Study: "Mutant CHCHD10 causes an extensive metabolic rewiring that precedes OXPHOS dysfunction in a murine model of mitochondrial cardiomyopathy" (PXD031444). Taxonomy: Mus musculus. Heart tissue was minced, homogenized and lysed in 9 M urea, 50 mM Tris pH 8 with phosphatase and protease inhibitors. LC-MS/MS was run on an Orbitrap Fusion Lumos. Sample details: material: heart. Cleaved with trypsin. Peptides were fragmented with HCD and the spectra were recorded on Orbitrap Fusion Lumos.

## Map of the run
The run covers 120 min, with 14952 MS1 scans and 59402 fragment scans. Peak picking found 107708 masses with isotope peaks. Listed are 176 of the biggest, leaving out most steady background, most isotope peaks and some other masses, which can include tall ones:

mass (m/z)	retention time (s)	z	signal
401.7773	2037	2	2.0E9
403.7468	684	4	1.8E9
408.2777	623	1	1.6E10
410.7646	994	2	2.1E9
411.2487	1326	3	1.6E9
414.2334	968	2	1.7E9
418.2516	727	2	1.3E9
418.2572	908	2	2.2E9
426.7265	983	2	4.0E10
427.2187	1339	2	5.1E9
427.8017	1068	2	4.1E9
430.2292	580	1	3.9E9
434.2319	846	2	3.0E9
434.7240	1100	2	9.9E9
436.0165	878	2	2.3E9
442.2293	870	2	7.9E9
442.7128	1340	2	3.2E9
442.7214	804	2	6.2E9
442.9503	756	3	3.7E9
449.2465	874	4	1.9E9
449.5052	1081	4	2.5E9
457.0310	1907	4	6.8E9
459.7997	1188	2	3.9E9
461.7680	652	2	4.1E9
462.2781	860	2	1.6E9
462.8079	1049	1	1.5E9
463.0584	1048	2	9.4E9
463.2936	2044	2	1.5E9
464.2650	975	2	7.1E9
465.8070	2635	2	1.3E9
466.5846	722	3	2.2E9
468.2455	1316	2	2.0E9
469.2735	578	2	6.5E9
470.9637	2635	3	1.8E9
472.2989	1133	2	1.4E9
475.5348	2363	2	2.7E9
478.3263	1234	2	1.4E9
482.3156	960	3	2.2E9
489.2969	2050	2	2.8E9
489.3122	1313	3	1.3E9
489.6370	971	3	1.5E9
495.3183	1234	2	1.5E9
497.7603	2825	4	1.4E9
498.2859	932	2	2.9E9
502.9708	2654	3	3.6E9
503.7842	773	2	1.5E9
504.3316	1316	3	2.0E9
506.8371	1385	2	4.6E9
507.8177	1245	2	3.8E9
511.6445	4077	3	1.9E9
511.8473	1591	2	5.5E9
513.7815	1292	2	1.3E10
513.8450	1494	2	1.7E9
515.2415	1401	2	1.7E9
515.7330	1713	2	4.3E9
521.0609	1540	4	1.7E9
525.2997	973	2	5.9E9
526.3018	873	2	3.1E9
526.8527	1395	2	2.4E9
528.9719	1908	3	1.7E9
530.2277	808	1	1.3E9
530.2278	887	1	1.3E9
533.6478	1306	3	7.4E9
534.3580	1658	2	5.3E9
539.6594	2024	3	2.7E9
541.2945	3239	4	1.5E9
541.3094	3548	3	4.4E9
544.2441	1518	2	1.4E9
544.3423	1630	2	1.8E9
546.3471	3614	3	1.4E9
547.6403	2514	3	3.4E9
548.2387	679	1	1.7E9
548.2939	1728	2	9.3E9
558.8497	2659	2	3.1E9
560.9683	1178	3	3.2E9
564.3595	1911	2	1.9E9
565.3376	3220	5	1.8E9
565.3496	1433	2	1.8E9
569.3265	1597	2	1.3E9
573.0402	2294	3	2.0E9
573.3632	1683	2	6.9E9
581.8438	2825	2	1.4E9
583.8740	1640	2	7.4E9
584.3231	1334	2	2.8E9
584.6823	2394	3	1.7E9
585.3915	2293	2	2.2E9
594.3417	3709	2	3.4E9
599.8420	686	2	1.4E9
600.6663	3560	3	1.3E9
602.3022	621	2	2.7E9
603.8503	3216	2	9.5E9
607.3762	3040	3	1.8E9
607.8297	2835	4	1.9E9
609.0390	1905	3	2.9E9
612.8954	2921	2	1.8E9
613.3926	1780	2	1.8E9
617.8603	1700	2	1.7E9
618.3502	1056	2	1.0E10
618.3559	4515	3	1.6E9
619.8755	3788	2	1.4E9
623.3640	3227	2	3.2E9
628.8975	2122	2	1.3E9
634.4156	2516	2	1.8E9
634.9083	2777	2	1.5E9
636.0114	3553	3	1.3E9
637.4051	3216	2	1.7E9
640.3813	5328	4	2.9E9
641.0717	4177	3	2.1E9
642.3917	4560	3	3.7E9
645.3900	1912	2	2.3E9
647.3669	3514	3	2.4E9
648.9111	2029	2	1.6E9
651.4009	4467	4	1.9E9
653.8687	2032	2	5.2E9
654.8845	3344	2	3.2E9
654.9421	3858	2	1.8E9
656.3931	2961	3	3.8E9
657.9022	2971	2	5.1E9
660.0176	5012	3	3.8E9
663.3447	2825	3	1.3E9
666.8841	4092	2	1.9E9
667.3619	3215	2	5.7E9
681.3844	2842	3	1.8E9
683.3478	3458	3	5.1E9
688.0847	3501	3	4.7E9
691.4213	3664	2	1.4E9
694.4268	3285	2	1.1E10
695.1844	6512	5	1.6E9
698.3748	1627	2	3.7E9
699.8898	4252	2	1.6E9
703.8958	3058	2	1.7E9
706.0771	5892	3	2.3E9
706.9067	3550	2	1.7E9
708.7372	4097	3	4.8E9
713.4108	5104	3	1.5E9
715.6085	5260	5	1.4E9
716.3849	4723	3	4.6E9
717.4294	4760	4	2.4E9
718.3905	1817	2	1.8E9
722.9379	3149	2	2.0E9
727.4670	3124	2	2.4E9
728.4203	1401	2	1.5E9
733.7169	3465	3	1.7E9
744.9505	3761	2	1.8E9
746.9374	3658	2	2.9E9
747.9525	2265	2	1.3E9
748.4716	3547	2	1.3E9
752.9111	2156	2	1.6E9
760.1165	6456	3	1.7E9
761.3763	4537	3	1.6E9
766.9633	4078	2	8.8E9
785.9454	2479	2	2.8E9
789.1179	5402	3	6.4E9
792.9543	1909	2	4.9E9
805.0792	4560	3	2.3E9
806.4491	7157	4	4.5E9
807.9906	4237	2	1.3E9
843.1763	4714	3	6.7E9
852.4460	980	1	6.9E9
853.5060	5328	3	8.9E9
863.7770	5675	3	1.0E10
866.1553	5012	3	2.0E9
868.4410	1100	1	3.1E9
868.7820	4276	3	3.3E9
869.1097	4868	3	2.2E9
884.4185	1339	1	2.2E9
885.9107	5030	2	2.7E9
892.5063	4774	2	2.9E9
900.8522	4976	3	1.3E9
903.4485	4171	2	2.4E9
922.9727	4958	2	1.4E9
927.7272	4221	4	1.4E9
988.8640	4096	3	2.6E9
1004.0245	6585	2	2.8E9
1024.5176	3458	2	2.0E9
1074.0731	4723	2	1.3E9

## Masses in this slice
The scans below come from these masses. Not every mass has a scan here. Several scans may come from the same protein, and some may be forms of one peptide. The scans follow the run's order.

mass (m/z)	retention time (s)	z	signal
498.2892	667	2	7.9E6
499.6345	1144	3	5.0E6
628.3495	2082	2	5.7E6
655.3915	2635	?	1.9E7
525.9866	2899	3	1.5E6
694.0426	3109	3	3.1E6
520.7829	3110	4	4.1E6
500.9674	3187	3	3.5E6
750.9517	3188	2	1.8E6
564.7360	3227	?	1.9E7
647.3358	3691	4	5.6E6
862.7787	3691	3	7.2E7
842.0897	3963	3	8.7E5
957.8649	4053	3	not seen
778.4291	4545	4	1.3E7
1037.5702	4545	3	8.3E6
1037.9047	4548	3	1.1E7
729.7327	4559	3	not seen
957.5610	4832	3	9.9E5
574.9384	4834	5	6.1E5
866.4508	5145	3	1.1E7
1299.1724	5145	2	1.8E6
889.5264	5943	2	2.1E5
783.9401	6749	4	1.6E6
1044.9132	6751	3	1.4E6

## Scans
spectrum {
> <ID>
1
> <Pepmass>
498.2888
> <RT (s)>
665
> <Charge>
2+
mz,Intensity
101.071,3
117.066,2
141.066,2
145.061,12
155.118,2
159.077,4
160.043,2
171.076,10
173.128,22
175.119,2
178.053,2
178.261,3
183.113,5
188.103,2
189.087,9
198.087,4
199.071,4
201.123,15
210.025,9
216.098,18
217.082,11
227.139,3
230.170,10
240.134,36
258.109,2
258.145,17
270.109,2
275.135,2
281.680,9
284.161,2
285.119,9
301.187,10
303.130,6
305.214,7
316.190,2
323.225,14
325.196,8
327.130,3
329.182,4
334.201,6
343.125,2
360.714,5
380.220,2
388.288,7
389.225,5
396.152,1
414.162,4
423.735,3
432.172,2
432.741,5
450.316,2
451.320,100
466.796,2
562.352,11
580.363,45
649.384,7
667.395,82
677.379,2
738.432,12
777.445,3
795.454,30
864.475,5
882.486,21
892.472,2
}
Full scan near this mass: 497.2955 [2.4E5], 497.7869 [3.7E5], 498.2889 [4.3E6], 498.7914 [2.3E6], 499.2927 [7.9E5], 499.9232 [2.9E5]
Likeliest peptide: ISGASEK[+304.2071]
Certainty: 0.99
Source protein: Glutamate dehydrogenase 1, mitochondrial (Glud1, P26443)
Fragment annotation: {"y1": 451.320, "y2": 580.363, "y3": 667.395, "y4": 738.432, "y5": 795.454, "y6": 882.486, "b2": 201.123, "b3": 258.145, "b4": 329.182, "y2-18": 562.352, "y3-18": 649.384, "y4-18^2+": 360.714, "y5-18": 777.445, "y5-18^2+": 389.225, "y6-18": 864.475, "y6-18^2+": 432.741, "b2-18": 183.113, "b3-18": 240.134, "a2": 173.128, "a4": 301.187, "int SG-28": 117.066, "int AS-18": 141.066, "int SG": 145.061, "int AS": 159.077, "int SE-28": 189.087, "int SGA-18": 198.087, "int SE-18": 199.071, "int SGA": 216.098, "int SE": 217.082, "int SGAS": 303.130, "cleaved tag": 305.214}

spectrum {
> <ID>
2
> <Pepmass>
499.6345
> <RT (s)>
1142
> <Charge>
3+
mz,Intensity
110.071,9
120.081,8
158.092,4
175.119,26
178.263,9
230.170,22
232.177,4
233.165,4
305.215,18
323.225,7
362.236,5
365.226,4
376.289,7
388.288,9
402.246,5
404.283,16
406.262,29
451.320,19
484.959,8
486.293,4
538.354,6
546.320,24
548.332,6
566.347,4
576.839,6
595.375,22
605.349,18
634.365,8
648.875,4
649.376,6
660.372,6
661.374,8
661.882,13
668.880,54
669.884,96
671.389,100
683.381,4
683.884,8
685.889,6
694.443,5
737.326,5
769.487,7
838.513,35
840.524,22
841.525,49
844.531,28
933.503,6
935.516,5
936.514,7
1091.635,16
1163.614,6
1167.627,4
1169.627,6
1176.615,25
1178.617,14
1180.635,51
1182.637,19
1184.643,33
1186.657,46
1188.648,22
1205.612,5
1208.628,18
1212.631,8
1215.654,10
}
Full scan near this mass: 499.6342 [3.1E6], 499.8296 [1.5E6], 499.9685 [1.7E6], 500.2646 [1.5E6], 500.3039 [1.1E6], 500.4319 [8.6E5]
Likeliest peptide: [+304.2071]-TPC[+57.0215]K[+304.2071]GGIR
Certainty: 0.90
Source protein: Glutamate dehydrogenase 1, mitochondrial (Glud1, P26443)
Fragment annotation: {"y1": 175.119, "y4": 402.246, "y7": 1091.635, "y7^2+": 546.320, "b1": 406.262, "b4^2+": 548.332, "b5^2+": 576.839, "b6^2+": 605.349, "y1-17": 158.092, "cleaved tag": 305.215}

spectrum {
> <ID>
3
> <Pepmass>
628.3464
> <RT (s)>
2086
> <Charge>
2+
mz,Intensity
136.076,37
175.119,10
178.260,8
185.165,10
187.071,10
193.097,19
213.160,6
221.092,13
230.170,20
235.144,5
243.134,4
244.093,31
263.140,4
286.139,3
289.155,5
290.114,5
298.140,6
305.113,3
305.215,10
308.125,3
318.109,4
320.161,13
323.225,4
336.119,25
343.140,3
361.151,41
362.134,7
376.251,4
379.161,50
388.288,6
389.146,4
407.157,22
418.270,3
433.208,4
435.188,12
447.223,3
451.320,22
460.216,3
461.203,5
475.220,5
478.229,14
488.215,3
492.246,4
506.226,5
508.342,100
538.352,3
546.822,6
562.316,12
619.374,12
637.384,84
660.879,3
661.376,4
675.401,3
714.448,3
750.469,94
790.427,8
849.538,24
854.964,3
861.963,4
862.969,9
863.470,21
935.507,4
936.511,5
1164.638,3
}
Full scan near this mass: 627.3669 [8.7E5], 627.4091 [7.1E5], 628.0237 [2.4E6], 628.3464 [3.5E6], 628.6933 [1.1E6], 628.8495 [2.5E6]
Likeliest peptide: ADGYVLEGK[+304.2071]
Certainty: 0.99
Source protein: Small ribosomal subunit protein eS8 (Rps8, P62242)
Fragment annotation: {"y1": 451.320, "y2": 508.342, "y3": 637.384, "y4": 750.469, "y5": 849.538, "b2": 187.071, "b3": 244.093, "b4": 407.157, "b5": 506.226, "y3-18": 619.374, "b4-18": 389.146, "b5-18": 488.215, "a4": 379.161, "a5": 478.229, "int VL-28": 185.165, "int GY-28": 193.097, "int VL": 213.160, "int GY": 221.092, "int YV-28": 235.144, "int LE": 243.134, "int YV": 263.140, "int GYV": 320.161, "int DGY": 336.119, "int DGYV": 435.188, "Y immonium": 136.076, "cleaved tag": 305.215}

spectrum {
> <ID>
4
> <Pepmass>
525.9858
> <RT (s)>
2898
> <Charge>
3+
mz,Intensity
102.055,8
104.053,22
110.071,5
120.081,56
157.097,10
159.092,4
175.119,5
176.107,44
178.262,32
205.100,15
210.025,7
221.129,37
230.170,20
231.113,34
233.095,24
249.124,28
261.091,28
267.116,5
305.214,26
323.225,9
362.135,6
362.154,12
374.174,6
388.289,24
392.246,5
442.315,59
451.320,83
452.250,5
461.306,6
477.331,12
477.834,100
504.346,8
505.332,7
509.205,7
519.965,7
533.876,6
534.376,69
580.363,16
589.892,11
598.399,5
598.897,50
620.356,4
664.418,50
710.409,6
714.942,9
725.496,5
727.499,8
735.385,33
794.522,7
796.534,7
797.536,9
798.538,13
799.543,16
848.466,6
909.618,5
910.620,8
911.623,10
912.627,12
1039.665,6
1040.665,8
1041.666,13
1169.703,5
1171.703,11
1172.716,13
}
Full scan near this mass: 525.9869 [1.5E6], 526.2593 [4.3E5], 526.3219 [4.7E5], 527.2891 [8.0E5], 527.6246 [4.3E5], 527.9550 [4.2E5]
Likeliest peptide: FTMELAK[+304.2071]K[+304.2071]
Certainty: 0.99
Source protein: Glutamate dehydrogenase 1, mitochondrial (Glud1, P26443)
Fragment annotation: {"y1": 451.320, "y2^2+": 442.315, "y3^2+": 477.834, "y4^2+": 534.376, "y5^2+": 598.897, "y6^2+": 664.418, "y7^2+": 714.942, "b2": 249.124, "b4": 509.205, "y5-18^2+": 589.892, "b2-18": 231.113, "b3-18": 362.154, "a2": 221.129, "int TM-28": 205.100, "int TM": 233.095, "int ME": 261.091, "int MEL": 374.174, "int AK[+304.2071]": 504.346, "E immonium": 102.055, "M immonium": 104.053, "F immonium": 120.081, "cleaved tag": 305.214}

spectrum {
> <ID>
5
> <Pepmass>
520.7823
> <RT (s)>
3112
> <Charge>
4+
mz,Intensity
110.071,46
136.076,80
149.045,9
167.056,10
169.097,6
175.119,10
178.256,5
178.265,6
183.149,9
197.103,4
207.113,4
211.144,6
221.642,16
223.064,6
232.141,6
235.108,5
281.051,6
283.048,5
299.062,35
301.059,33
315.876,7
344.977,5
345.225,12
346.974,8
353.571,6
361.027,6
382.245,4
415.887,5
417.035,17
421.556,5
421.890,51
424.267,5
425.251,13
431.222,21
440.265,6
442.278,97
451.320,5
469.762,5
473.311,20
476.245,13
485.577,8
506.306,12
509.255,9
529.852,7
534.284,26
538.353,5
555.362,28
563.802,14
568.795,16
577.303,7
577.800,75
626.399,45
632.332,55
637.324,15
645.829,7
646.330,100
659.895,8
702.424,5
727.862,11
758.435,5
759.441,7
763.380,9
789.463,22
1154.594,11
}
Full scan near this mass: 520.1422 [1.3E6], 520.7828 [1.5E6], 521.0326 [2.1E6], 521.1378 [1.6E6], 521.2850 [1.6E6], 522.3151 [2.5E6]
Likeliest peptide: [+304.2071]-RQWYESHYALPLGR
Certainty: 0.99
Source protein: Small ribosomal subunit protein eS8 (Rps8, P62242)
Fragment annotation: {"y1": 175.119, "y2": 232.141, "y3": 345.225, "y4": 442.278, "y4^2+": 221.642, "y5": 555.362, "y6": 626.399, "y7": 789.463, "b4^2+": 469.762, "b5^2+": 534.284, "b6": 1154.594, "b6^2+": 577.800, "b7^2+": 646.330, "b7^3+": 431.222, "b8^2+": 727.862, "b8^3+": 485.577, "b9^2+": 763.380, "b9^3+": 509.255, "y4-18": 424.267, "y4-17": 425.251, "b3-17": 758.435, "b6-18^2+": 568.795, "b7-18^2+": 637.324, "int LP-28": 183.149, "int YA-28": 207.113, "int LP": 211.144, "int YA": 235.108, "H immonium": 110.071, "Y immonium": 136.076}

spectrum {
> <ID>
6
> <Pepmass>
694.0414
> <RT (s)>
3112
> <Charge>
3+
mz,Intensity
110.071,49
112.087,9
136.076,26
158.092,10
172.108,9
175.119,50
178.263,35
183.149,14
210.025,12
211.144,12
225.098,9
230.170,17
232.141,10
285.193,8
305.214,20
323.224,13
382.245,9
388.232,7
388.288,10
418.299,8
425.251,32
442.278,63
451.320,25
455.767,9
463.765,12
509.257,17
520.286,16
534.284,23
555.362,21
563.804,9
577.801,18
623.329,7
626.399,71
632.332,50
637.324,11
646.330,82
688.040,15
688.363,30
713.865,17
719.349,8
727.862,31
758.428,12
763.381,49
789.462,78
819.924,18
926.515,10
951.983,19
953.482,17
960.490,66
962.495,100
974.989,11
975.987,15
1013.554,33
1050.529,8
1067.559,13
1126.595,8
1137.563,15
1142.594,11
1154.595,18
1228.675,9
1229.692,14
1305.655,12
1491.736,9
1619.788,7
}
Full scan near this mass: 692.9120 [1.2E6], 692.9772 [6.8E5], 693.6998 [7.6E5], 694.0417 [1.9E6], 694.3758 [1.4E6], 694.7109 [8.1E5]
The same neutral mass as scan 5, in a different charge state and at about the same time. Shared peaks include scan 5's b8^2+, b9^2+, y1, y2, y4, y5, y6 and y7.
Likeliest peptide: [+304.2071]-RQWYESHYALPLGR
Certainty: 0.99
Source protein: Small ribosomal subunit protein eS8 (Rps8, P62242)
Fragment annotation: {"y1": 175.119, "y2": 232.141, "y4": 442.278, "y5": 555.362, "y6": 626.399, "y7": 789.462, "y8": 926.515, "y8^2+": 463.765, "y9": 1013.554, "y10": 1142.594, "y11": 1305.655, "y12": 1491.736, "y13": 1619.788, "b3^2+": 388.232, "b5": 1067.559, "b5^2+": 534.284, "b6": 1154.595, "b6^2+": 577.801, "b7^2+": 646.330, "b8^2+": 727.862, "b9^2+": 763.381, "b10^2+": 819.924, "y1-17": 158.092, "y4-17": 425.251, "b3-17": 758.428, "b5-17": 1050.529, "b6-17": 1137.563, "b7-18^2+": 637.324, "b8-17^2+": 719.349, "a6": 1126.595, "parent-18^3+": 688.040, "parent-17^3+": 688.363, "int LP-28": 183.149, "int LP": 211.144, "int SH": 225.098, "H immonium": 110.071, "R-17 immonium": 112.087, "Y immonium": 136.076, "cleaved tag": 305.214}

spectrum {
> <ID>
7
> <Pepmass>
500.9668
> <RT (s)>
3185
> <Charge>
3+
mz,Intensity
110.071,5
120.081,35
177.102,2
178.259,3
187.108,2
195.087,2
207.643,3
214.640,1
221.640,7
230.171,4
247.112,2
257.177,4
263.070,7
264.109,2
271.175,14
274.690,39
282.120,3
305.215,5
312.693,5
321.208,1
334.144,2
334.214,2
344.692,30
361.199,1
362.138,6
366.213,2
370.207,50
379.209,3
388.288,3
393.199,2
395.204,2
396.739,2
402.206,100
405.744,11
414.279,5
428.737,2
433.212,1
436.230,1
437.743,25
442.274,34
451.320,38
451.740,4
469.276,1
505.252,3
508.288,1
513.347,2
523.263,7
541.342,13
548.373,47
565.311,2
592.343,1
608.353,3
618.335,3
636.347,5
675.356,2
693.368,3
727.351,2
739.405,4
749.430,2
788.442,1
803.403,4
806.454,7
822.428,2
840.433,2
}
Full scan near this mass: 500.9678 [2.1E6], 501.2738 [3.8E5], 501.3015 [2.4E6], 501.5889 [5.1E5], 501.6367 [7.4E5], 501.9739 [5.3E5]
Likeliest peptide: LQHGSILGFPK[+304.2071]
Certainty: 0.99
Source protein: Glutamate dehydrogenase 1, mitochondrial (Glud1, P26443)
Fragment annotation: {"y1": 451.320, "y2": 548.373, "y2^2+": 274.690, "b3": 379.209, "b4": 436.230, "b5": 523.263, "b6": 636.347, "b7": 749.430, "b8": 806.454, "b3-18": 361.199, "b5-18": 505.252, "b6-18": 618.335, "b7-18^2+": 366.213, "b8-18": 788.442, "a6": 608.353, "int HGS-18": 264.109, "int HGS": 282.120, "int HGSI": 395.204, "H immonium": 110.071, "F immonium": 120.081, "cleaved tag": 305.215}

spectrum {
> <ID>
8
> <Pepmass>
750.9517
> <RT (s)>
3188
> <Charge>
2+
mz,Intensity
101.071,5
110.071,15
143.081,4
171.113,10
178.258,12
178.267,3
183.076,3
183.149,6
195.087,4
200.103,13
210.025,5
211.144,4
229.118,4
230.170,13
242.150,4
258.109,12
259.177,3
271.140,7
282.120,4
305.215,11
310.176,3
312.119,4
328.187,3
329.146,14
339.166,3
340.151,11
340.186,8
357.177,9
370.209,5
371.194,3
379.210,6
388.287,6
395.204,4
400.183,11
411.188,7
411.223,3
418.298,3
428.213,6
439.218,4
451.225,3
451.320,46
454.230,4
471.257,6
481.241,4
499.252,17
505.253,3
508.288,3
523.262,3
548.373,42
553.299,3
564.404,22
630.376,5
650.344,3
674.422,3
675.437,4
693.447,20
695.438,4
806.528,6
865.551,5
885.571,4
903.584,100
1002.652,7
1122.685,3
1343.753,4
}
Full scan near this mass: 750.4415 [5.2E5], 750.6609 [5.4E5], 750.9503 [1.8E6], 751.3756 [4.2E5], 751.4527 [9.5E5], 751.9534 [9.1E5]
The same neutral mass as scan 7, in a different charge state and at about the same time. Recurring here: scan 7's b3, b5, y1 and y2.
Likeliest peptide: LQHGSILGFPK[+304.2071]
Certainty: 0.99
Source protein: Glutamate dehydrogenase 1, mitochondrial (Glud1, P26443)
Fragment annotation: {"y1": 451.320, "y2": 548.373, "y3": 695.438, "y5": 865.551, "y8": 1122.685, "y9^2+": 630.376, "b2": 242.150, "b3": 379.210, "b5": 523.262, "b5-18": 505.253, "int HGS": 282.120, "int HGSI": 395.204, "Q immonium": 101.071, "H immonium": 110.071, "cleaved tag": 305.215}

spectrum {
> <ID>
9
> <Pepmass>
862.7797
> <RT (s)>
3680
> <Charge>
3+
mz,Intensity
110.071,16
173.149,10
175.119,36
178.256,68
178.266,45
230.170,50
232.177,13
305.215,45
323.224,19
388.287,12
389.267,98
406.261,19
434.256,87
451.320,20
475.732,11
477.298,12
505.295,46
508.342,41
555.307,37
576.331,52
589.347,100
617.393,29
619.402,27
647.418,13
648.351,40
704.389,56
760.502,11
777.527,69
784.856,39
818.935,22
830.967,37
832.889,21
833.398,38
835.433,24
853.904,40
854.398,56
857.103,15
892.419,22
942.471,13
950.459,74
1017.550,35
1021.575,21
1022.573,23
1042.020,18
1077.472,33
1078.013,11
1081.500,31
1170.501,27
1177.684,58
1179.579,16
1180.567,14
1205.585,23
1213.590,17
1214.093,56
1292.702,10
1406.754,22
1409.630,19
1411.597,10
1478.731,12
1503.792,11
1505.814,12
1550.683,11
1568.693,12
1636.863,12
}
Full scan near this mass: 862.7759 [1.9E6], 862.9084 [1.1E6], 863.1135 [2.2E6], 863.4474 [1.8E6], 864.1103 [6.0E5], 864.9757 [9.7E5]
Likeliest peptide: [+304.2071]-EAAQMDMVNDGVEDLRGK[+304.2071]
Certainty: 0.99
Source protein: Glutathione S-transferase P 1 (Gstp1, P19157)
Fragment annotation: {"y1": 451.320, "y2": 508.342, "y4": 777.527, "y4^2+": 389.267, "y8": 1177.684, "y8^2+": 589.347, "y9": 1292.702, "y10": 1406.754, "y11": 1505.814, "y12": 1636.863, "y12^2+": 818.935, "b1": 434.256, "b2": 505.295, "b3": 576.331, "b4": 704.389, "b5": 835.433, "b6": 950.459, "b7": 1081.500, "b8": 1180.567, "b10": 1409.630, "y3-17": 647.418, "y4-17": 760.502, "a1": 406.261, "a2": 477.298, "parent-17^3+": 857.103, "cleaved tag": 305.215}

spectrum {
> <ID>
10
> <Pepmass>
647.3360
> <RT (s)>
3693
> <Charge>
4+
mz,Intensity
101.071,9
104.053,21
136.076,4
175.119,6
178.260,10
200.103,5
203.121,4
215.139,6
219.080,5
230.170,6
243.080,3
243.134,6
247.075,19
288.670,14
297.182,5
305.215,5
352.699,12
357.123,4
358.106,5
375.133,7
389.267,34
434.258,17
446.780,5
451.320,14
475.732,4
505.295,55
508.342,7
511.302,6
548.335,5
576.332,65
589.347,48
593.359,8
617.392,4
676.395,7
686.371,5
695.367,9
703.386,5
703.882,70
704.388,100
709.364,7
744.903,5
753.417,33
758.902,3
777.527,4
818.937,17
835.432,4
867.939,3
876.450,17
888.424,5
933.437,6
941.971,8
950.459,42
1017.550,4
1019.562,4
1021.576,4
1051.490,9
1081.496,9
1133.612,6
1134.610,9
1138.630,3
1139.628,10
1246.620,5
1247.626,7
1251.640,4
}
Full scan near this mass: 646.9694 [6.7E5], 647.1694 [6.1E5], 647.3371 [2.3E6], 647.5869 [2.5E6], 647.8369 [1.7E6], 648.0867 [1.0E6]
Same neutral mass as scan 9, at another charge and at about the same time. Shared peaks include scan 9's b6, b7, y1, y2, y4, y4^2+, y8^2+ and y12^2+.
Likeliest peptide: [+304.2071]-EAAQMDMVNDGVEDLRGK[+304.2071]
Certainty: 0.99
Source protein: Glutathione S-transferase P 1 (Gstp1, P19157)
Fragment annotation: {"y1": 451.320, "y2": 508.342, "y4": 777.527, "y4^2+": 389.267, "y5^2+": 446.780, "y6^2+": 511.302, "y8^2+": 589.347, "y10^2+": 703.882, "y11^2+": 753.417, "y12^2+": 818.937, "y13^2+": 876.450, "y14^2+": 941.971, "b1": 434.258, "b2": 505.295, "b3": 576.332, "b4": 704.388, "b5": 835.432, "b6": 950.459, "b7": 1081.496, "y10-17^2+": 695.367, "y11-17^2+": 744.903, "y13-17^2+": 867.939, "b6-17": 933.437, "a3": 548.335, "a4": 676.395, "int AQ": 200.103, "int MD-28": 219.080, "int MD": 247.075, "int QMD": 375.133, "Q immonium": 101.071, "M immonium": 104.053, "cleaved tag": 305.215}

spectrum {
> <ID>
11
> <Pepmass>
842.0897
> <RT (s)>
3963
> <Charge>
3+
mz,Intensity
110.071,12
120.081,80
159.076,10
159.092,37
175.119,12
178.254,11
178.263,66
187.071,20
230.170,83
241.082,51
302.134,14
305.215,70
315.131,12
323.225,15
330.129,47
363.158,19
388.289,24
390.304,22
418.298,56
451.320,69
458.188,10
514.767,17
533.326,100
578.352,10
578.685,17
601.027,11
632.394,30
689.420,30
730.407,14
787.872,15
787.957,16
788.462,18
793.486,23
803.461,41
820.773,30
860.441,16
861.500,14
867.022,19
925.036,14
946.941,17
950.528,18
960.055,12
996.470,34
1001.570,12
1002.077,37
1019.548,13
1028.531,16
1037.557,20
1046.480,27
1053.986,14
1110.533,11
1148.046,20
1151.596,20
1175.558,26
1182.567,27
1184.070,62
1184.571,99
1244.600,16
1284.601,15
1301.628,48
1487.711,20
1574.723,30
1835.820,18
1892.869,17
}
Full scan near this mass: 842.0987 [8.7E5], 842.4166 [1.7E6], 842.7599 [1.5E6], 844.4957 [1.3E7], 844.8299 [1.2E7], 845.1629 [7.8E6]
Likeliest peptide: [+304.2071]-LDVGNFSWGSEC[+57.0215]C[+57.0215]TRK[+304.2071]
Certainty: 0.99
Source protein: Small ribosomal subunit protein eS8 (Rps8, P62242)
Fragment annotation: {"y1": 451.320, "y5": 1028.531, "y5^2+": 514.767, "y7": 1244.600, "y8": 1301.628, "y9": 1487.711, "y10": 1574.723, "y10^2+": 787.872, "y13": 1892.869, "y13^2+": 946.941, "y14^2+": 996.470, "y15^2+": 1053.986, "b1": 418.298, "b2": 533.326, "b3": 632.394, "b4": 689.420, "b5": 803.461, "b6": 950.528, "b7": 1037.557, "y8-17": 1284.601, "b7-18": 1019.548, "a1": 390.304, "F immonium": 120.081, "W immonium": 159.092, "cleaved tag": 305.215}

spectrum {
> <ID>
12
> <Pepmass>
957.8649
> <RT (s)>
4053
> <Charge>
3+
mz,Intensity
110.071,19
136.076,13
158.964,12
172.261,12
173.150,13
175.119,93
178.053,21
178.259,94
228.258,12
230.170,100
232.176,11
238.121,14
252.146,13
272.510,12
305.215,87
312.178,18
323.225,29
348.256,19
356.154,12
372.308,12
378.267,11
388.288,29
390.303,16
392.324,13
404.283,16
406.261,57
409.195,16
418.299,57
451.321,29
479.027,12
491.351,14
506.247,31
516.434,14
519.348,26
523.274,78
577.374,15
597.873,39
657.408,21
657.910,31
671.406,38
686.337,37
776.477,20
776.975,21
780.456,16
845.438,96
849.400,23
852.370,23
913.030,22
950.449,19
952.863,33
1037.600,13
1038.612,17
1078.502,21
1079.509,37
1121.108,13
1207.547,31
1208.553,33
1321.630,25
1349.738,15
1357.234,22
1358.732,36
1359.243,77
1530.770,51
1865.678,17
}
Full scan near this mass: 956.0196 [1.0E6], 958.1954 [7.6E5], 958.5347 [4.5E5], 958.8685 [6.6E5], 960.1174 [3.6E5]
Likeliest peptide: [+304.2071]-TLGGEK[+304.2071]FPLIEQTYYPNHR
Certainty: 0.99
Source protein: Synapsin-2 (Syn2, Q64332)
Fragment annotation: {"y1": 175.119, "y2": 312.178, "y4": 523.274, "y5": 686.337, "y6": 849.400, "y7": 950.449, "y8": 1078.502, "y9": 1207.547, "y12": 1530.770, "b1": 406.261, "b2": 519.348, "b6^2+": 597.873, "b7^2+": 671.406, "b9^2+": 776.477, "y3-17": 409.195, "y4-17": 506.247, "a1": 378.267, "a2": 491.351, "H immonium": 110.071, "Y immonium": 136.076, "cleaved tag": 305.215, "b9^2+ iso1": 776.975, "y9 iso1": 1208.553}

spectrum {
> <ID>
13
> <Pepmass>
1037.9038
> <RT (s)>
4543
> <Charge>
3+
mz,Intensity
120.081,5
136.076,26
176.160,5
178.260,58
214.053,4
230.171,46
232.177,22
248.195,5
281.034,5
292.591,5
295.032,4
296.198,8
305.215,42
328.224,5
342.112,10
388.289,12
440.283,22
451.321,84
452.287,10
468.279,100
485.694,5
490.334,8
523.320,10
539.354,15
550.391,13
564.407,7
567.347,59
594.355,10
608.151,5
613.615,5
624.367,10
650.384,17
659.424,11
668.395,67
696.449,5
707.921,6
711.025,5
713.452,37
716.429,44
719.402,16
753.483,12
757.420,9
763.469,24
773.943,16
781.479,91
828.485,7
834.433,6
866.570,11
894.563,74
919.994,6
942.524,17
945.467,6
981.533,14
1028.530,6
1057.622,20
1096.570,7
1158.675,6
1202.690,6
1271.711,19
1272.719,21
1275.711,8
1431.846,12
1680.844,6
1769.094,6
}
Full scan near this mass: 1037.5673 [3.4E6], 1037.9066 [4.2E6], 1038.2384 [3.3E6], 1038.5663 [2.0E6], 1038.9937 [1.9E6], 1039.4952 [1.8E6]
Likeliest peptide: [+304.2071]-YVTLIYTNYEN[+0.9840]GK[+304.2071]NDYVK[+304.2071] at M+1
Certainty: 0.90
Source protein: Glutathione S-transferase P 1 (Gstp1, P19157)
Fragment annotation: {"y1": 451.321, "y2": 550.391, "y3": 713.452, "y4": 828.485, "y5": 942.524, "y7": 1431.846, "y7^2+": 716.429, "y8^2+": 773.943, "y10^2+": 919.994, "b1": 468.279, "b2": 567.347, "b3": 668.395, "b4": 781.479, "b5": 894.563, "b6": 1057.622, "b7": 1158.675, "b8": 1272.719, "b3-18": 650.384, "b4-18": 763.469, "a1": 440.283, "a2": 539.354, "a4": 753.483, "a5": 866.570, "int TLI": 328.224, "int GK[+304.2071]": 490.334, "int N[+0.9840]GK[+304.2071]N": 719.402, "Y immonium": 136.076, "cleaved tag": 305.215}

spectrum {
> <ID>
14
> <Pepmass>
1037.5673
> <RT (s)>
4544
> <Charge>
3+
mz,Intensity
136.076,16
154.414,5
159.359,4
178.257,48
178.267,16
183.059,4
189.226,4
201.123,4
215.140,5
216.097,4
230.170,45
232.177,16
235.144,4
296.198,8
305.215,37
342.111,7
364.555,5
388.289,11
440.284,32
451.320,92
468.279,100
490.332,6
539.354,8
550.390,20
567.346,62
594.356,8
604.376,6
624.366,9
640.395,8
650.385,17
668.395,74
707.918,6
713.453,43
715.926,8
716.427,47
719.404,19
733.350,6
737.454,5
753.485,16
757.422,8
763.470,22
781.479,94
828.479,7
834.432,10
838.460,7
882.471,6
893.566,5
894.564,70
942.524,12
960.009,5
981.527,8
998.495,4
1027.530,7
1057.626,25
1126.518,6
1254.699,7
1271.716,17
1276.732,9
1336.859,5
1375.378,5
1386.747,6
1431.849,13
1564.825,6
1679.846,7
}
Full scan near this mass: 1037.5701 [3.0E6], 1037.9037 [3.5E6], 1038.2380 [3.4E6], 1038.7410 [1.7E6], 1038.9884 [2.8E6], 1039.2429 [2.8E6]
Likeliest peptide: [+304.2071]-YVTLIYTNYEN[+0.9840]GK[+304.2071]NDYVK[+304.2071]
Certainty: 0.99
Source protein: Glutathione S-transferase P 1 (Gstp1, P19157)
Fragment annotation: {"y1": 451.320, "y2": 550.390, "y3": 713.453, "y4": 828.479, "y5": 942.524, "y7": 1431.849, "y7^2+": 716.427, "y9^2+": 838.460, "y12^2+": 1027.530, "b1": 468.279, "b2": 567.346, "b3": 668.395, "b4": 781.479, "b5": 894.564, "b6": 1057.626, "b10": 1564.825, "b11": 1679.846, "y7-17^2+": 707.918, "b3-18": 650.385, "b4-18": 763.470, "b8-18": 1254.699, "a1": 440.284, "a2": 539.354, "a3": 640.395, "a4": 753.485, "int VT": 201.123, "int TL": 215.140, "int TN": 216.097, "int GK[+304.2071]": 490.332, "int GK[+304.2071]N": 604.376, "int N[+0.9840]GK[+304.2071]N": 719.404, "Y immonium": 136.076, "cleaved tag": 305.215}

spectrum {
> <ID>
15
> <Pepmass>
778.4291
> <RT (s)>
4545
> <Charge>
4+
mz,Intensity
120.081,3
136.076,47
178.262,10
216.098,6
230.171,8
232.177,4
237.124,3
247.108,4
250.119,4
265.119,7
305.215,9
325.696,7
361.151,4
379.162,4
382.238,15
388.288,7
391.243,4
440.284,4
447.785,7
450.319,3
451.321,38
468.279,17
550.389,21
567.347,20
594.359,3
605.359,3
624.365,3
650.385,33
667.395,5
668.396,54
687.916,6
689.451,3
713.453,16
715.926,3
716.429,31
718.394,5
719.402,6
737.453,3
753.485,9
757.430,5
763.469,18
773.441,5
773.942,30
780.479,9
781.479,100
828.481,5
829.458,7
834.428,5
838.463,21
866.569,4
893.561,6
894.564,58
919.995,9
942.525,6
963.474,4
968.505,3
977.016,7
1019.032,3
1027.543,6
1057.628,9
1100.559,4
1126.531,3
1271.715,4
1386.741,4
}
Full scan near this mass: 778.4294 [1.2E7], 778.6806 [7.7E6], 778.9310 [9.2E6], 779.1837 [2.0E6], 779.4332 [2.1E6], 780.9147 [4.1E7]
Same neutral mass as scan 14, in a different charge state and at about the same time. Shared peaks include that scan's y1, y2, y3, y4, y5, y7^2+, y9^2+ and y12^2+.
Likeliest peptide: [+304.2071]-YVTLIYTNYEN[+0.9840]GK[+304.2071]NDYVK[+304.2071]
Certainty: 0.98
Source protein: Glutathione S-transferase P 1 (Gstp1, P19157)
Fragment annotation: {"y1": 451.321, "y2": 550.389, "y3": 713.453, "y4": 828.481, "y5": 942.525, "y6^2+": 687.916, "y7^2+": 716.429, "y8^2+": 773.942, "y9^2+": 838.463, "y10^2+": 919.995, "y11^2+": 977.016, "y12^2+": 1027.543, "b1": 468.279, "b2": 567.347, "b3": 668.396, "b4": 781.479, "b5": 894.564, "b6": 1057.628, "y9-18^2+": 829.458, "y11-17^2+": 968.505, "y12-17^2+": 1019.032, "y13-17^2+": 1100.559, "b3-18": 650.385, "b4-18": 763.469, "a1": 440.284, "a4": 753.485, "a5": 866.569, "int TN": 216.098, "int YT-28": 237.124, "int YT-18": 247.108, "int YT": 265.119, "int YTN-18": 361.151, "int YTN": 379.162, "int N[+0.9840]GK[+304.2071]": 605.359, "int N[+0.9840]GK[+304.2071]N": 719.402, "Y immonium": 136.076, "cleaved tag": 305.215}

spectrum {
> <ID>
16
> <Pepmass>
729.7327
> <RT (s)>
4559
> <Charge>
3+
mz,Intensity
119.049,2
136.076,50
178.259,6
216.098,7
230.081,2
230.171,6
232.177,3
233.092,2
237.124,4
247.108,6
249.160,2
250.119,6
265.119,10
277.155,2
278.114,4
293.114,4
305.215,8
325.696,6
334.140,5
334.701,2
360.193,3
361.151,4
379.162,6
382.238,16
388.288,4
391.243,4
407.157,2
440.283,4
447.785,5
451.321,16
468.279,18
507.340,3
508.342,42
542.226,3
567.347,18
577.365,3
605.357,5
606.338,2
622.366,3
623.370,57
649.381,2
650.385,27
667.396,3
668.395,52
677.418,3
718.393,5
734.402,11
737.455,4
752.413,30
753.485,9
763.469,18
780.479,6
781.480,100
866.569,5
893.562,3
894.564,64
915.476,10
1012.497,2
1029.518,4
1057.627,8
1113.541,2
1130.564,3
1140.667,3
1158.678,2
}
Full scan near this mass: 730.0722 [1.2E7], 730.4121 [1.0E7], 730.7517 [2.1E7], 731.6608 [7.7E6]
Relative to scan 14, the neutral mass is about 923.50 Da lighter. Shared peaks include scan 14's b1, b2, b3, b4, b5, b6 and y1. Shifted by that mass: that scan's y7 to 508.342 (y2 here).
Likeliest peptide: [+304.2071]-YVTLIYTNYEN[+0.9840]GK[+304.2071]
Certainty: 0.99
Source protein: Glutathione S-transferase P 1 (Gstp1, P19157)
Fragment annotation: {"y1": 451.321, "y2": 508.342, "y3": 623.370, "y4": 752.413, "y5": 915.476, "y6": 1029.518, "y7": 1130.564, "b1": 468.279, "b2": 567.347, "b3": 668.395, "b4": 781.480, "b5": 894.564, "b6": 1057.627, "b7": 1158.678, "y3-18": 605.357, "y3-17": 606.338, "y4-18": 734.402, "y6-17": 1012.497, "y7-17": 1113.541, "b3-18": 650.385, "b4-18": 763.469, "b7-18": 1140.667, "a1": 440.283, "a4": 753.485, "a5": 866.569, "int TN": 216.098, "int YT-28": 237.124, "int YT-18": 247.108, "int IY-28": 249.160, "int NY-28": 250.119, "int YT": 265.119, "int IY": 277.155, "int NY": 278.114, "int YE": 293.114, "int YTN-18": 361.151, "int YTN": 379.162, "int NYE": 407.157, "int YTNY": 542.226, "Y immonium": 136.076, "cleaved tag": 305.215}

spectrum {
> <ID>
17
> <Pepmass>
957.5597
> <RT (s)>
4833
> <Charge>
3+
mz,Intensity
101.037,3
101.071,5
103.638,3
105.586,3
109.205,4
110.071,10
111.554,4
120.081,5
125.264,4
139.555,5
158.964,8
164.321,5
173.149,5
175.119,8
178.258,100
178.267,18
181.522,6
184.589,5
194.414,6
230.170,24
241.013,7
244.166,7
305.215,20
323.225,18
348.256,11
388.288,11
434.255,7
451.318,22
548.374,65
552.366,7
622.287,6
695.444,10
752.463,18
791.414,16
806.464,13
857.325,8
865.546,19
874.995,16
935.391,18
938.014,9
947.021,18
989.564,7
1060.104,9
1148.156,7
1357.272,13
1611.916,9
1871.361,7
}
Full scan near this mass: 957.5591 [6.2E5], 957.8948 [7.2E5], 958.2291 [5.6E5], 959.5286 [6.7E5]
Against scan 8, the neutral mass is about 1369.77 Da heavier. Recurring here: scan 8's y1, y2, y3 and y5. Shifted by that mass: that scan's b2 to 1611.916 (b8 here).
Likeliest peptide: [+304.2071]-ELEDFK[+304.2071]LQHGSILGFPK[+304.2071]
Certainty: 0.99
Source protein: Glutamate dehydrogenase 1, mitochondrial (Glud1, P26443)
Fragment annotation: {"y1": 451.318, "y2": 548.374, "y3": 695.444, "y4": 752.463, "y5": 865.546, "b1": 434.255, "b4": 791.414, "b8": 1611.916, "b8^2+": 806.464, "b9^2+": 874.995, "b11^2+": 947.021, "b13^2+": 1060.104, "b11-18^2+": 938.014, "Q immonium": 101.071, "H immonium": 110.071, "F immonium": 120.081, "cleaved tag": 305.215}

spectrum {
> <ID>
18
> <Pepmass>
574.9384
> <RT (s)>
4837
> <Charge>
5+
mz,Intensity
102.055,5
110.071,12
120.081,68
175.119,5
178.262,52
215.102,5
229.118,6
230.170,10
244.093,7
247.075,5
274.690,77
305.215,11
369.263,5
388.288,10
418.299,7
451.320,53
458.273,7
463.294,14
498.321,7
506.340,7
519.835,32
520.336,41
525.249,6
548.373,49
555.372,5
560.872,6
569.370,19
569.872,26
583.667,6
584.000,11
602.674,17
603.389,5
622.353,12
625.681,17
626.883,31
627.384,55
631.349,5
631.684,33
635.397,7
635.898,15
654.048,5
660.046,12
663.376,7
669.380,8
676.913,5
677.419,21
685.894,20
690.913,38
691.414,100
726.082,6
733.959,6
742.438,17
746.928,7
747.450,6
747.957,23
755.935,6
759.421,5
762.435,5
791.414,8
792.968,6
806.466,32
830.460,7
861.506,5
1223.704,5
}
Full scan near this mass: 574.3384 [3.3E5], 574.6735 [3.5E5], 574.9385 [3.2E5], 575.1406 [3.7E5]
The same neutral mass as scan 17, at another charge and at about the same time. Shared peaks include that scan's b4, b8^2+, y1 and y2.
Likeliest peptide: [+304.2071]-ELEDFK[+304.2071]LQHGSILGFPK[+304.2071]
Certainty: 0.99
Source protein: Glutamate dehydrogenase 1, mitochondrial (Glud1, P26443)
Fragment annotation: {"y1": 451.320, "y2": 548.373, "y2^2+": 274.690, "b4": 791.414, "b6^2+": 685.894, "b7^2+": 742.438, "b8^2+": 806.466, "b9^3+": 583.667, "b10^3+": 602.674, "b11^3+": 631.684, "b12^3+": 669.380, "b14^3+": 726.082, "E immonium": 102.055, "H immonium": 110.071, "F immonium": 120.081, "cleaved tag": 305.215, "b9^3+ iso1": 584.000}

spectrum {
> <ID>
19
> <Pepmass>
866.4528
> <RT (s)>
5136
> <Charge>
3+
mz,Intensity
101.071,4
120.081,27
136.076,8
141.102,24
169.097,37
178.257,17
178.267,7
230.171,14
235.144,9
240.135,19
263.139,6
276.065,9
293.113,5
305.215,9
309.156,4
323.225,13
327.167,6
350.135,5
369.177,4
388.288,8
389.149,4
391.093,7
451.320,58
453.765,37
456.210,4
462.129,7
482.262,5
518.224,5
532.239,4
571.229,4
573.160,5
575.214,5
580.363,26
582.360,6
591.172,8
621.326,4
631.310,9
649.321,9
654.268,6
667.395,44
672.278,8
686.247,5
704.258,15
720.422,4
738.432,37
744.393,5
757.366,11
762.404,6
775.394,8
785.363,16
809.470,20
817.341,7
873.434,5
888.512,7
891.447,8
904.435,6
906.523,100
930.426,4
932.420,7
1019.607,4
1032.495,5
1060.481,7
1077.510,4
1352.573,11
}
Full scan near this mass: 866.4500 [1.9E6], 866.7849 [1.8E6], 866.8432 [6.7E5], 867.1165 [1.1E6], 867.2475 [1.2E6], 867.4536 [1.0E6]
Likeliest peptide: VYEGSILEADC[+57.0215]DILIPAASEK[+304.2071]
Certainty: 0.99
Source protein: Glutamate dehydrogenase 1, mitochondrial (Glud1, P26443)
Fragment annotation: {"y1": 451.320, "y2": 580.363, "y3": 667.395, "y4": 738.432, "y5": 809.470, "y6": 906.523, "y6^2+": 453.765, "y7": 1019.607, "b2": 263.139, "b6": 649.321, "b7": 762.404, "b8": 891.447, "b10": 1077.510, "b12": 1352.573, "y4-18": 720.422, "y6-18": 888.512, "b5-18": 518.224, "b6-18": 631.310, "b7-18": 744.393, "b8-18": 873.434, "a2": 235.144, "a6": 621.326, "int PA-28": 141.102, "int PA": 169.097, "int PAA": 240.135, "int DC[+57.0215]": 276.065, "int YE": 293.113, "int PAAS": 327.167, "int YEG": 350.135, "int C[+57.0215]DI": 389.149, "int DC[+57.0215]D": 391.093, "int PAASE": 456.210, "int ADC[+57.0215]D": 462.129, "Y immonium": 136.076, "cleaved tag": 305.215}

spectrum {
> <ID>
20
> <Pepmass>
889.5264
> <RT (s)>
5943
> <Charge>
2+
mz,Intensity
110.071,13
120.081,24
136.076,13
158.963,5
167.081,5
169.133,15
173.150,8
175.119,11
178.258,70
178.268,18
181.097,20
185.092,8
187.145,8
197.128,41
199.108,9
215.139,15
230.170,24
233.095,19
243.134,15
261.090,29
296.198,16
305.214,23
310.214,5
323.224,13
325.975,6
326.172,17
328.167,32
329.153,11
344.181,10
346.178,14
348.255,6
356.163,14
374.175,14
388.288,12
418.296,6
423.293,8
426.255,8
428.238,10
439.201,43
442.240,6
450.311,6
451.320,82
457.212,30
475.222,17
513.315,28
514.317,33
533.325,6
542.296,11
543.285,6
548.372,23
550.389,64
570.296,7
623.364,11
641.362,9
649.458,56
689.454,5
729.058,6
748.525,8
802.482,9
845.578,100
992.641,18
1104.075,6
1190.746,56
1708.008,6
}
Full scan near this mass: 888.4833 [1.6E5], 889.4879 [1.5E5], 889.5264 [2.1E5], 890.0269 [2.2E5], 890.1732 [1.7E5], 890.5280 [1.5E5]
Likeliest peptide: EMLTLPTFPVVVK[+304.2071]
Certainty: 0.99
Source protein: Synapsin-2 (Syn2, Q64332)
Fragment annotation: {"y1": 451.320, "y2": 550.389, "y3": 649.458, "y4": 748.525, "y5": 845.578, "y6": 992.641, "y8": 1190.746, "b2": 261.090, "b3": 374.175, "b4": 475.222, "b3-18": 356.163, "b4-18": 457.212, "b5-18": 570.296, "a2": 233.095, "a3": 346.178, "int PV-28": 169.133, "int PT-18": 181.097, "int LT-28": 187.145, "int PV": 197.128, "int PT": 199.108, "int LT": 215.139, "int PVV": 296.198, "int PTFPV": 542.296, "int PTFPVV": 641.362, "F immonium": 120.081, "cleaved tag": 305.214}

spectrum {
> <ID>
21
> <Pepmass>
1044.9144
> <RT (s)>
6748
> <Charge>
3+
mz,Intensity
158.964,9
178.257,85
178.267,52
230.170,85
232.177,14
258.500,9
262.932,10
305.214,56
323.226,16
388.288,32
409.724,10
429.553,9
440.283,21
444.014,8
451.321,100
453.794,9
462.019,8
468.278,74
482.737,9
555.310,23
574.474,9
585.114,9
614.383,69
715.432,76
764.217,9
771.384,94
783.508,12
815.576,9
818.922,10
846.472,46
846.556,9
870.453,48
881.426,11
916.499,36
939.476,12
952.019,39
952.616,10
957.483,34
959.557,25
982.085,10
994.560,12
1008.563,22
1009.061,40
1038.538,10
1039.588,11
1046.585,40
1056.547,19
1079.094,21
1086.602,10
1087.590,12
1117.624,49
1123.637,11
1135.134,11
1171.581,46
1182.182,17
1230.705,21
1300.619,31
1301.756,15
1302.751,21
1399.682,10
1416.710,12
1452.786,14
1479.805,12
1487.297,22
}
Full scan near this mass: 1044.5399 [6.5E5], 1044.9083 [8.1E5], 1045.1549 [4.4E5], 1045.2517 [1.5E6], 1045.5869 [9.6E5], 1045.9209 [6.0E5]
Likeliest peptide: [+304.2071]-YSTDVSVDEVK[+304.2071]ALASLMTYK[+304.2071]
Certainty: 0.99
Source protein: Glutamate dehydrogenase 1, mitochondrial (Glud1, P26443)
Fragment annotation: {"y1": 451.321, "y2": 614.383, "y3": 715.432, "y4": 846.472, "y5": 959.557, "y6": 1046.585, "y7": 1117.624, "y8": 1230.705, "y9": 1301.756, "b1": 468.278, "b2": 555.310, "b4": 771.384, "b5": 870.453, "b6": 957.483, "b7": 1056.547, "b8": 1171.581, "b9": 1300.619, "b10": 1399.682, "b11^2+": 916.499, "b12^2+": 952.019, "b13^2+": 1008.563, "b15^2+": 1087.590, "y15-17^2+": 1123.637, "b6-18": 939.476, "b7-18": 1038.538, "b15-17^2+": 1079.094, "b16-18^2+": 1135.134, "a1": 440.283, "cleaved tag": 305.214, "b13^2+ iso1": 1009.061, "y9 iso1": 1302.751}

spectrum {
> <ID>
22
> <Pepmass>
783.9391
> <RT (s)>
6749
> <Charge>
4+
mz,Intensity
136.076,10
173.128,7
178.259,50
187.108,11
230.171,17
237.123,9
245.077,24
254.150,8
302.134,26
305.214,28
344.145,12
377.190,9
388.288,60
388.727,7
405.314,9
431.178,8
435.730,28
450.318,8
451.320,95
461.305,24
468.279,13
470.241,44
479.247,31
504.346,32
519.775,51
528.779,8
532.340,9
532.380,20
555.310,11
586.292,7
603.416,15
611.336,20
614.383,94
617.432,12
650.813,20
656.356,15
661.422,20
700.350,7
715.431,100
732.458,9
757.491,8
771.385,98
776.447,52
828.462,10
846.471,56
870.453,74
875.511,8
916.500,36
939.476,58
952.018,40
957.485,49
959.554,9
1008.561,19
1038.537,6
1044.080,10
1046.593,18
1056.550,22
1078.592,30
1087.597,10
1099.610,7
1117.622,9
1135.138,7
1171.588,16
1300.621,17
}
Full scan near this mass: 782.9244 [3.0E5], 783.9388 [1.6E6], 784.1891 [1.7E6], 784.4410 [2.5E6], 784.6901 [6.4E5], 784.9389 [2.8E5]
The same neutral mass as scan 21, in a different charge state and at about the same time. Recurring here: that scan's b15^2+, y1, y2, y3, y4, y5, y6 and y7.
Likeliest peptide: [+304.2071]-YSTDVSVDEVK[+304.2071]ALASLMTYK[+304.2071]
Certainty: 0.99
Source protein: Glutamate dehydrogenase 1, mitochondrial (Glud1, P26443)
Fragment annotation: {"y1": 451.320, "y2": 614.383, "y3": 715.431, "y4": 846.471, "y5": 959.554, "y6": 1046.593, "y7": 1117.622, "b1": 468.279, "b2": 555.310, "b3": 656.356, "b4": 771.385, "b5": 870.453, "b6": 957.485, "b7": 1056.550, "b8": 1171.588, "b9": 1300.621, "b11^2+": 916.500, "b12^2+": 952.018, "b13^2+": 1008.561, "b14^2+": 1044.080, "b15^2+": 1087.597, "y4-18": 828.462, "y7-18": 1099.610, "b6-18": 939.476, "b7-18": 1038.537, "b15-18^2+": 1078.592, "b16-18^2+": 1135.138, "int VS": 187.108, "int DE": 245.077, "int DVS": 302.134, "int VDE": 344.145, "int SVDE": 431.178, "int K[+304.2071]A": 504.346, "int VK[+304.2071]": 532.380, "int VK[+304.2071]A": 603.416, "int K[+304.2071]AL": 617.432, "int EVK[+304.2071]": 661.422, "int EVK[+304.2071]A": 732.458, "int DEVK[+304.2071]": 776.447, "Y immonium": 136.076, "cleaved tag": 305.214}

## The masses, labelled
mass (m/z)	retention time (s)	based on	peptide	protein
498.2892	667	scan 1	ISGASEK[+304.2071]	Glud1
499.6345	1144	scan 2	[+304.2071]-TPC[+57.0215]K[+304.2071]GGIR	Glud1
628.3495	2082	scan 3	ADGYVLEGK[+304.2071]	Rps8
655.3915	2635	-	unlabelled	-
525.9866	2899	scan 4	FTMELAK[+304.2071]K[+304.2071]	Glud1
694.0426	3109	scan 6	[+304.2071]-RQWYESHYALPLGR	Rps8
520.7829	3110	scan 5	[+304.2071]-RQWYESHYALPLGR	Rps8
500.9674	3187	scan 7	LQHGSILGFPK[+304.2071]	Glud1
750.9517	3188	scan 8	LQHGSILGFPK[+304.2071]	Glud1
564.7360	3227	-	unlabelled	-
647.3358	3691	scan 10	[+304.2071]-EAAQMDMVNDGVEDLRGK[+304.2071]	Gstp1
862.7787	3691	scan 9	[+304.2071]-EAAQMDMVNDGVEDLRGK[+304.2071]	Gstp1
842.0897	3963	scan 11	[+304.2071]-LDVGNFSWGSEC[+57.0215]C[+57.0215]TRK[+304.2071]	Rps8
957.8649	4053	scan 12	[+304.2071]-TLGGEK[+304.2071]FPLIEQTYYPNHR	Syn2
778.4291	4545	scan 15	[+304.2071]-YVTLIYTNYEN[+0.9840]GK[+304.2071]NDYVK[+304.2071]	Gstp1
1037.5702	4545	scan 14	[+304.2071]-YVTLIYTNYEN[+0.9840]GK[+304.2071]NDYVK[+304.2071]	Gstp1
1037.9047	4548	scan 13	[+304.2071]-YVTLIYTNYEN[+0.9840]GK[+304.2071]NDYVK[+304.2071] at M+1	Gstp1
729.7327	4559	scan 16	[+304.2071]-YVTLIYTNYEN[+0.9840]GK[+304.2071]	Gstp1
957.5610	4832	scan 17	[+304.2071]-ELEDFK[+304.2071]LQHGSILGFPK[+304.2071]	Glud1
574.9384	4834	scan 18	[+304.2071]-ELEDFK[+304.2071]LQHGSILGFPK[+304.2071]	Glud1
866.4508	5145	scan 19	VYEGSILEADC[+57.0215]DILIPAASEK[+304.2071]	Glud1
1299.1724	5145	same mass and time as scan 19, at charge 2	VYEGSILEADC[+57.0215]DILIPAASEK[+304.2071]	Glud1
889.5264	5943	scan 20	EMLTLPTFPVVVK[+304.2071]	Syn2
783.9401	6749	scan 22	[+304.2071]-YSTDVSVDEVK[+304.2071]ALASLMTYK[+304.2071]	Glud1
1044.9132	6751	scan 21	[+304.2071]-YSTDVSVDEVK[+304.2071]ALASLMTYK[+304.2071]	Glud1

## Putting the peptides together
- Scans 1, 2, 4, 7, 8, 17, 18, 19, 21 and 22: 7 peptides of Glutamate dehydrogenase 1, mitochondrial (Glud1, P26443). These scans cover residues 144-171, 205-212, 347-363, 366-386 and 497-503 of its 558 residues.
- Scans 3, 5, 6 and 11: 3 peptides of Small ribosomal subunit protein eS8 (Rps8, P62242). These scans cover residues 60-75, 110-123 and 185-193 of its 208 residues.
- Scans 9, 10, 13, 14, 15 and 16: 3 peptides of Glutathione S-transferase P 1 (Gstp1, P19157). These scans cover residues 86-121 of its 210 residues.
- Scans 12 and 20: 2 peptides of Synapsin-2 (Syn2, Q64332). These scans cover residues 239-270 of its 586 residues.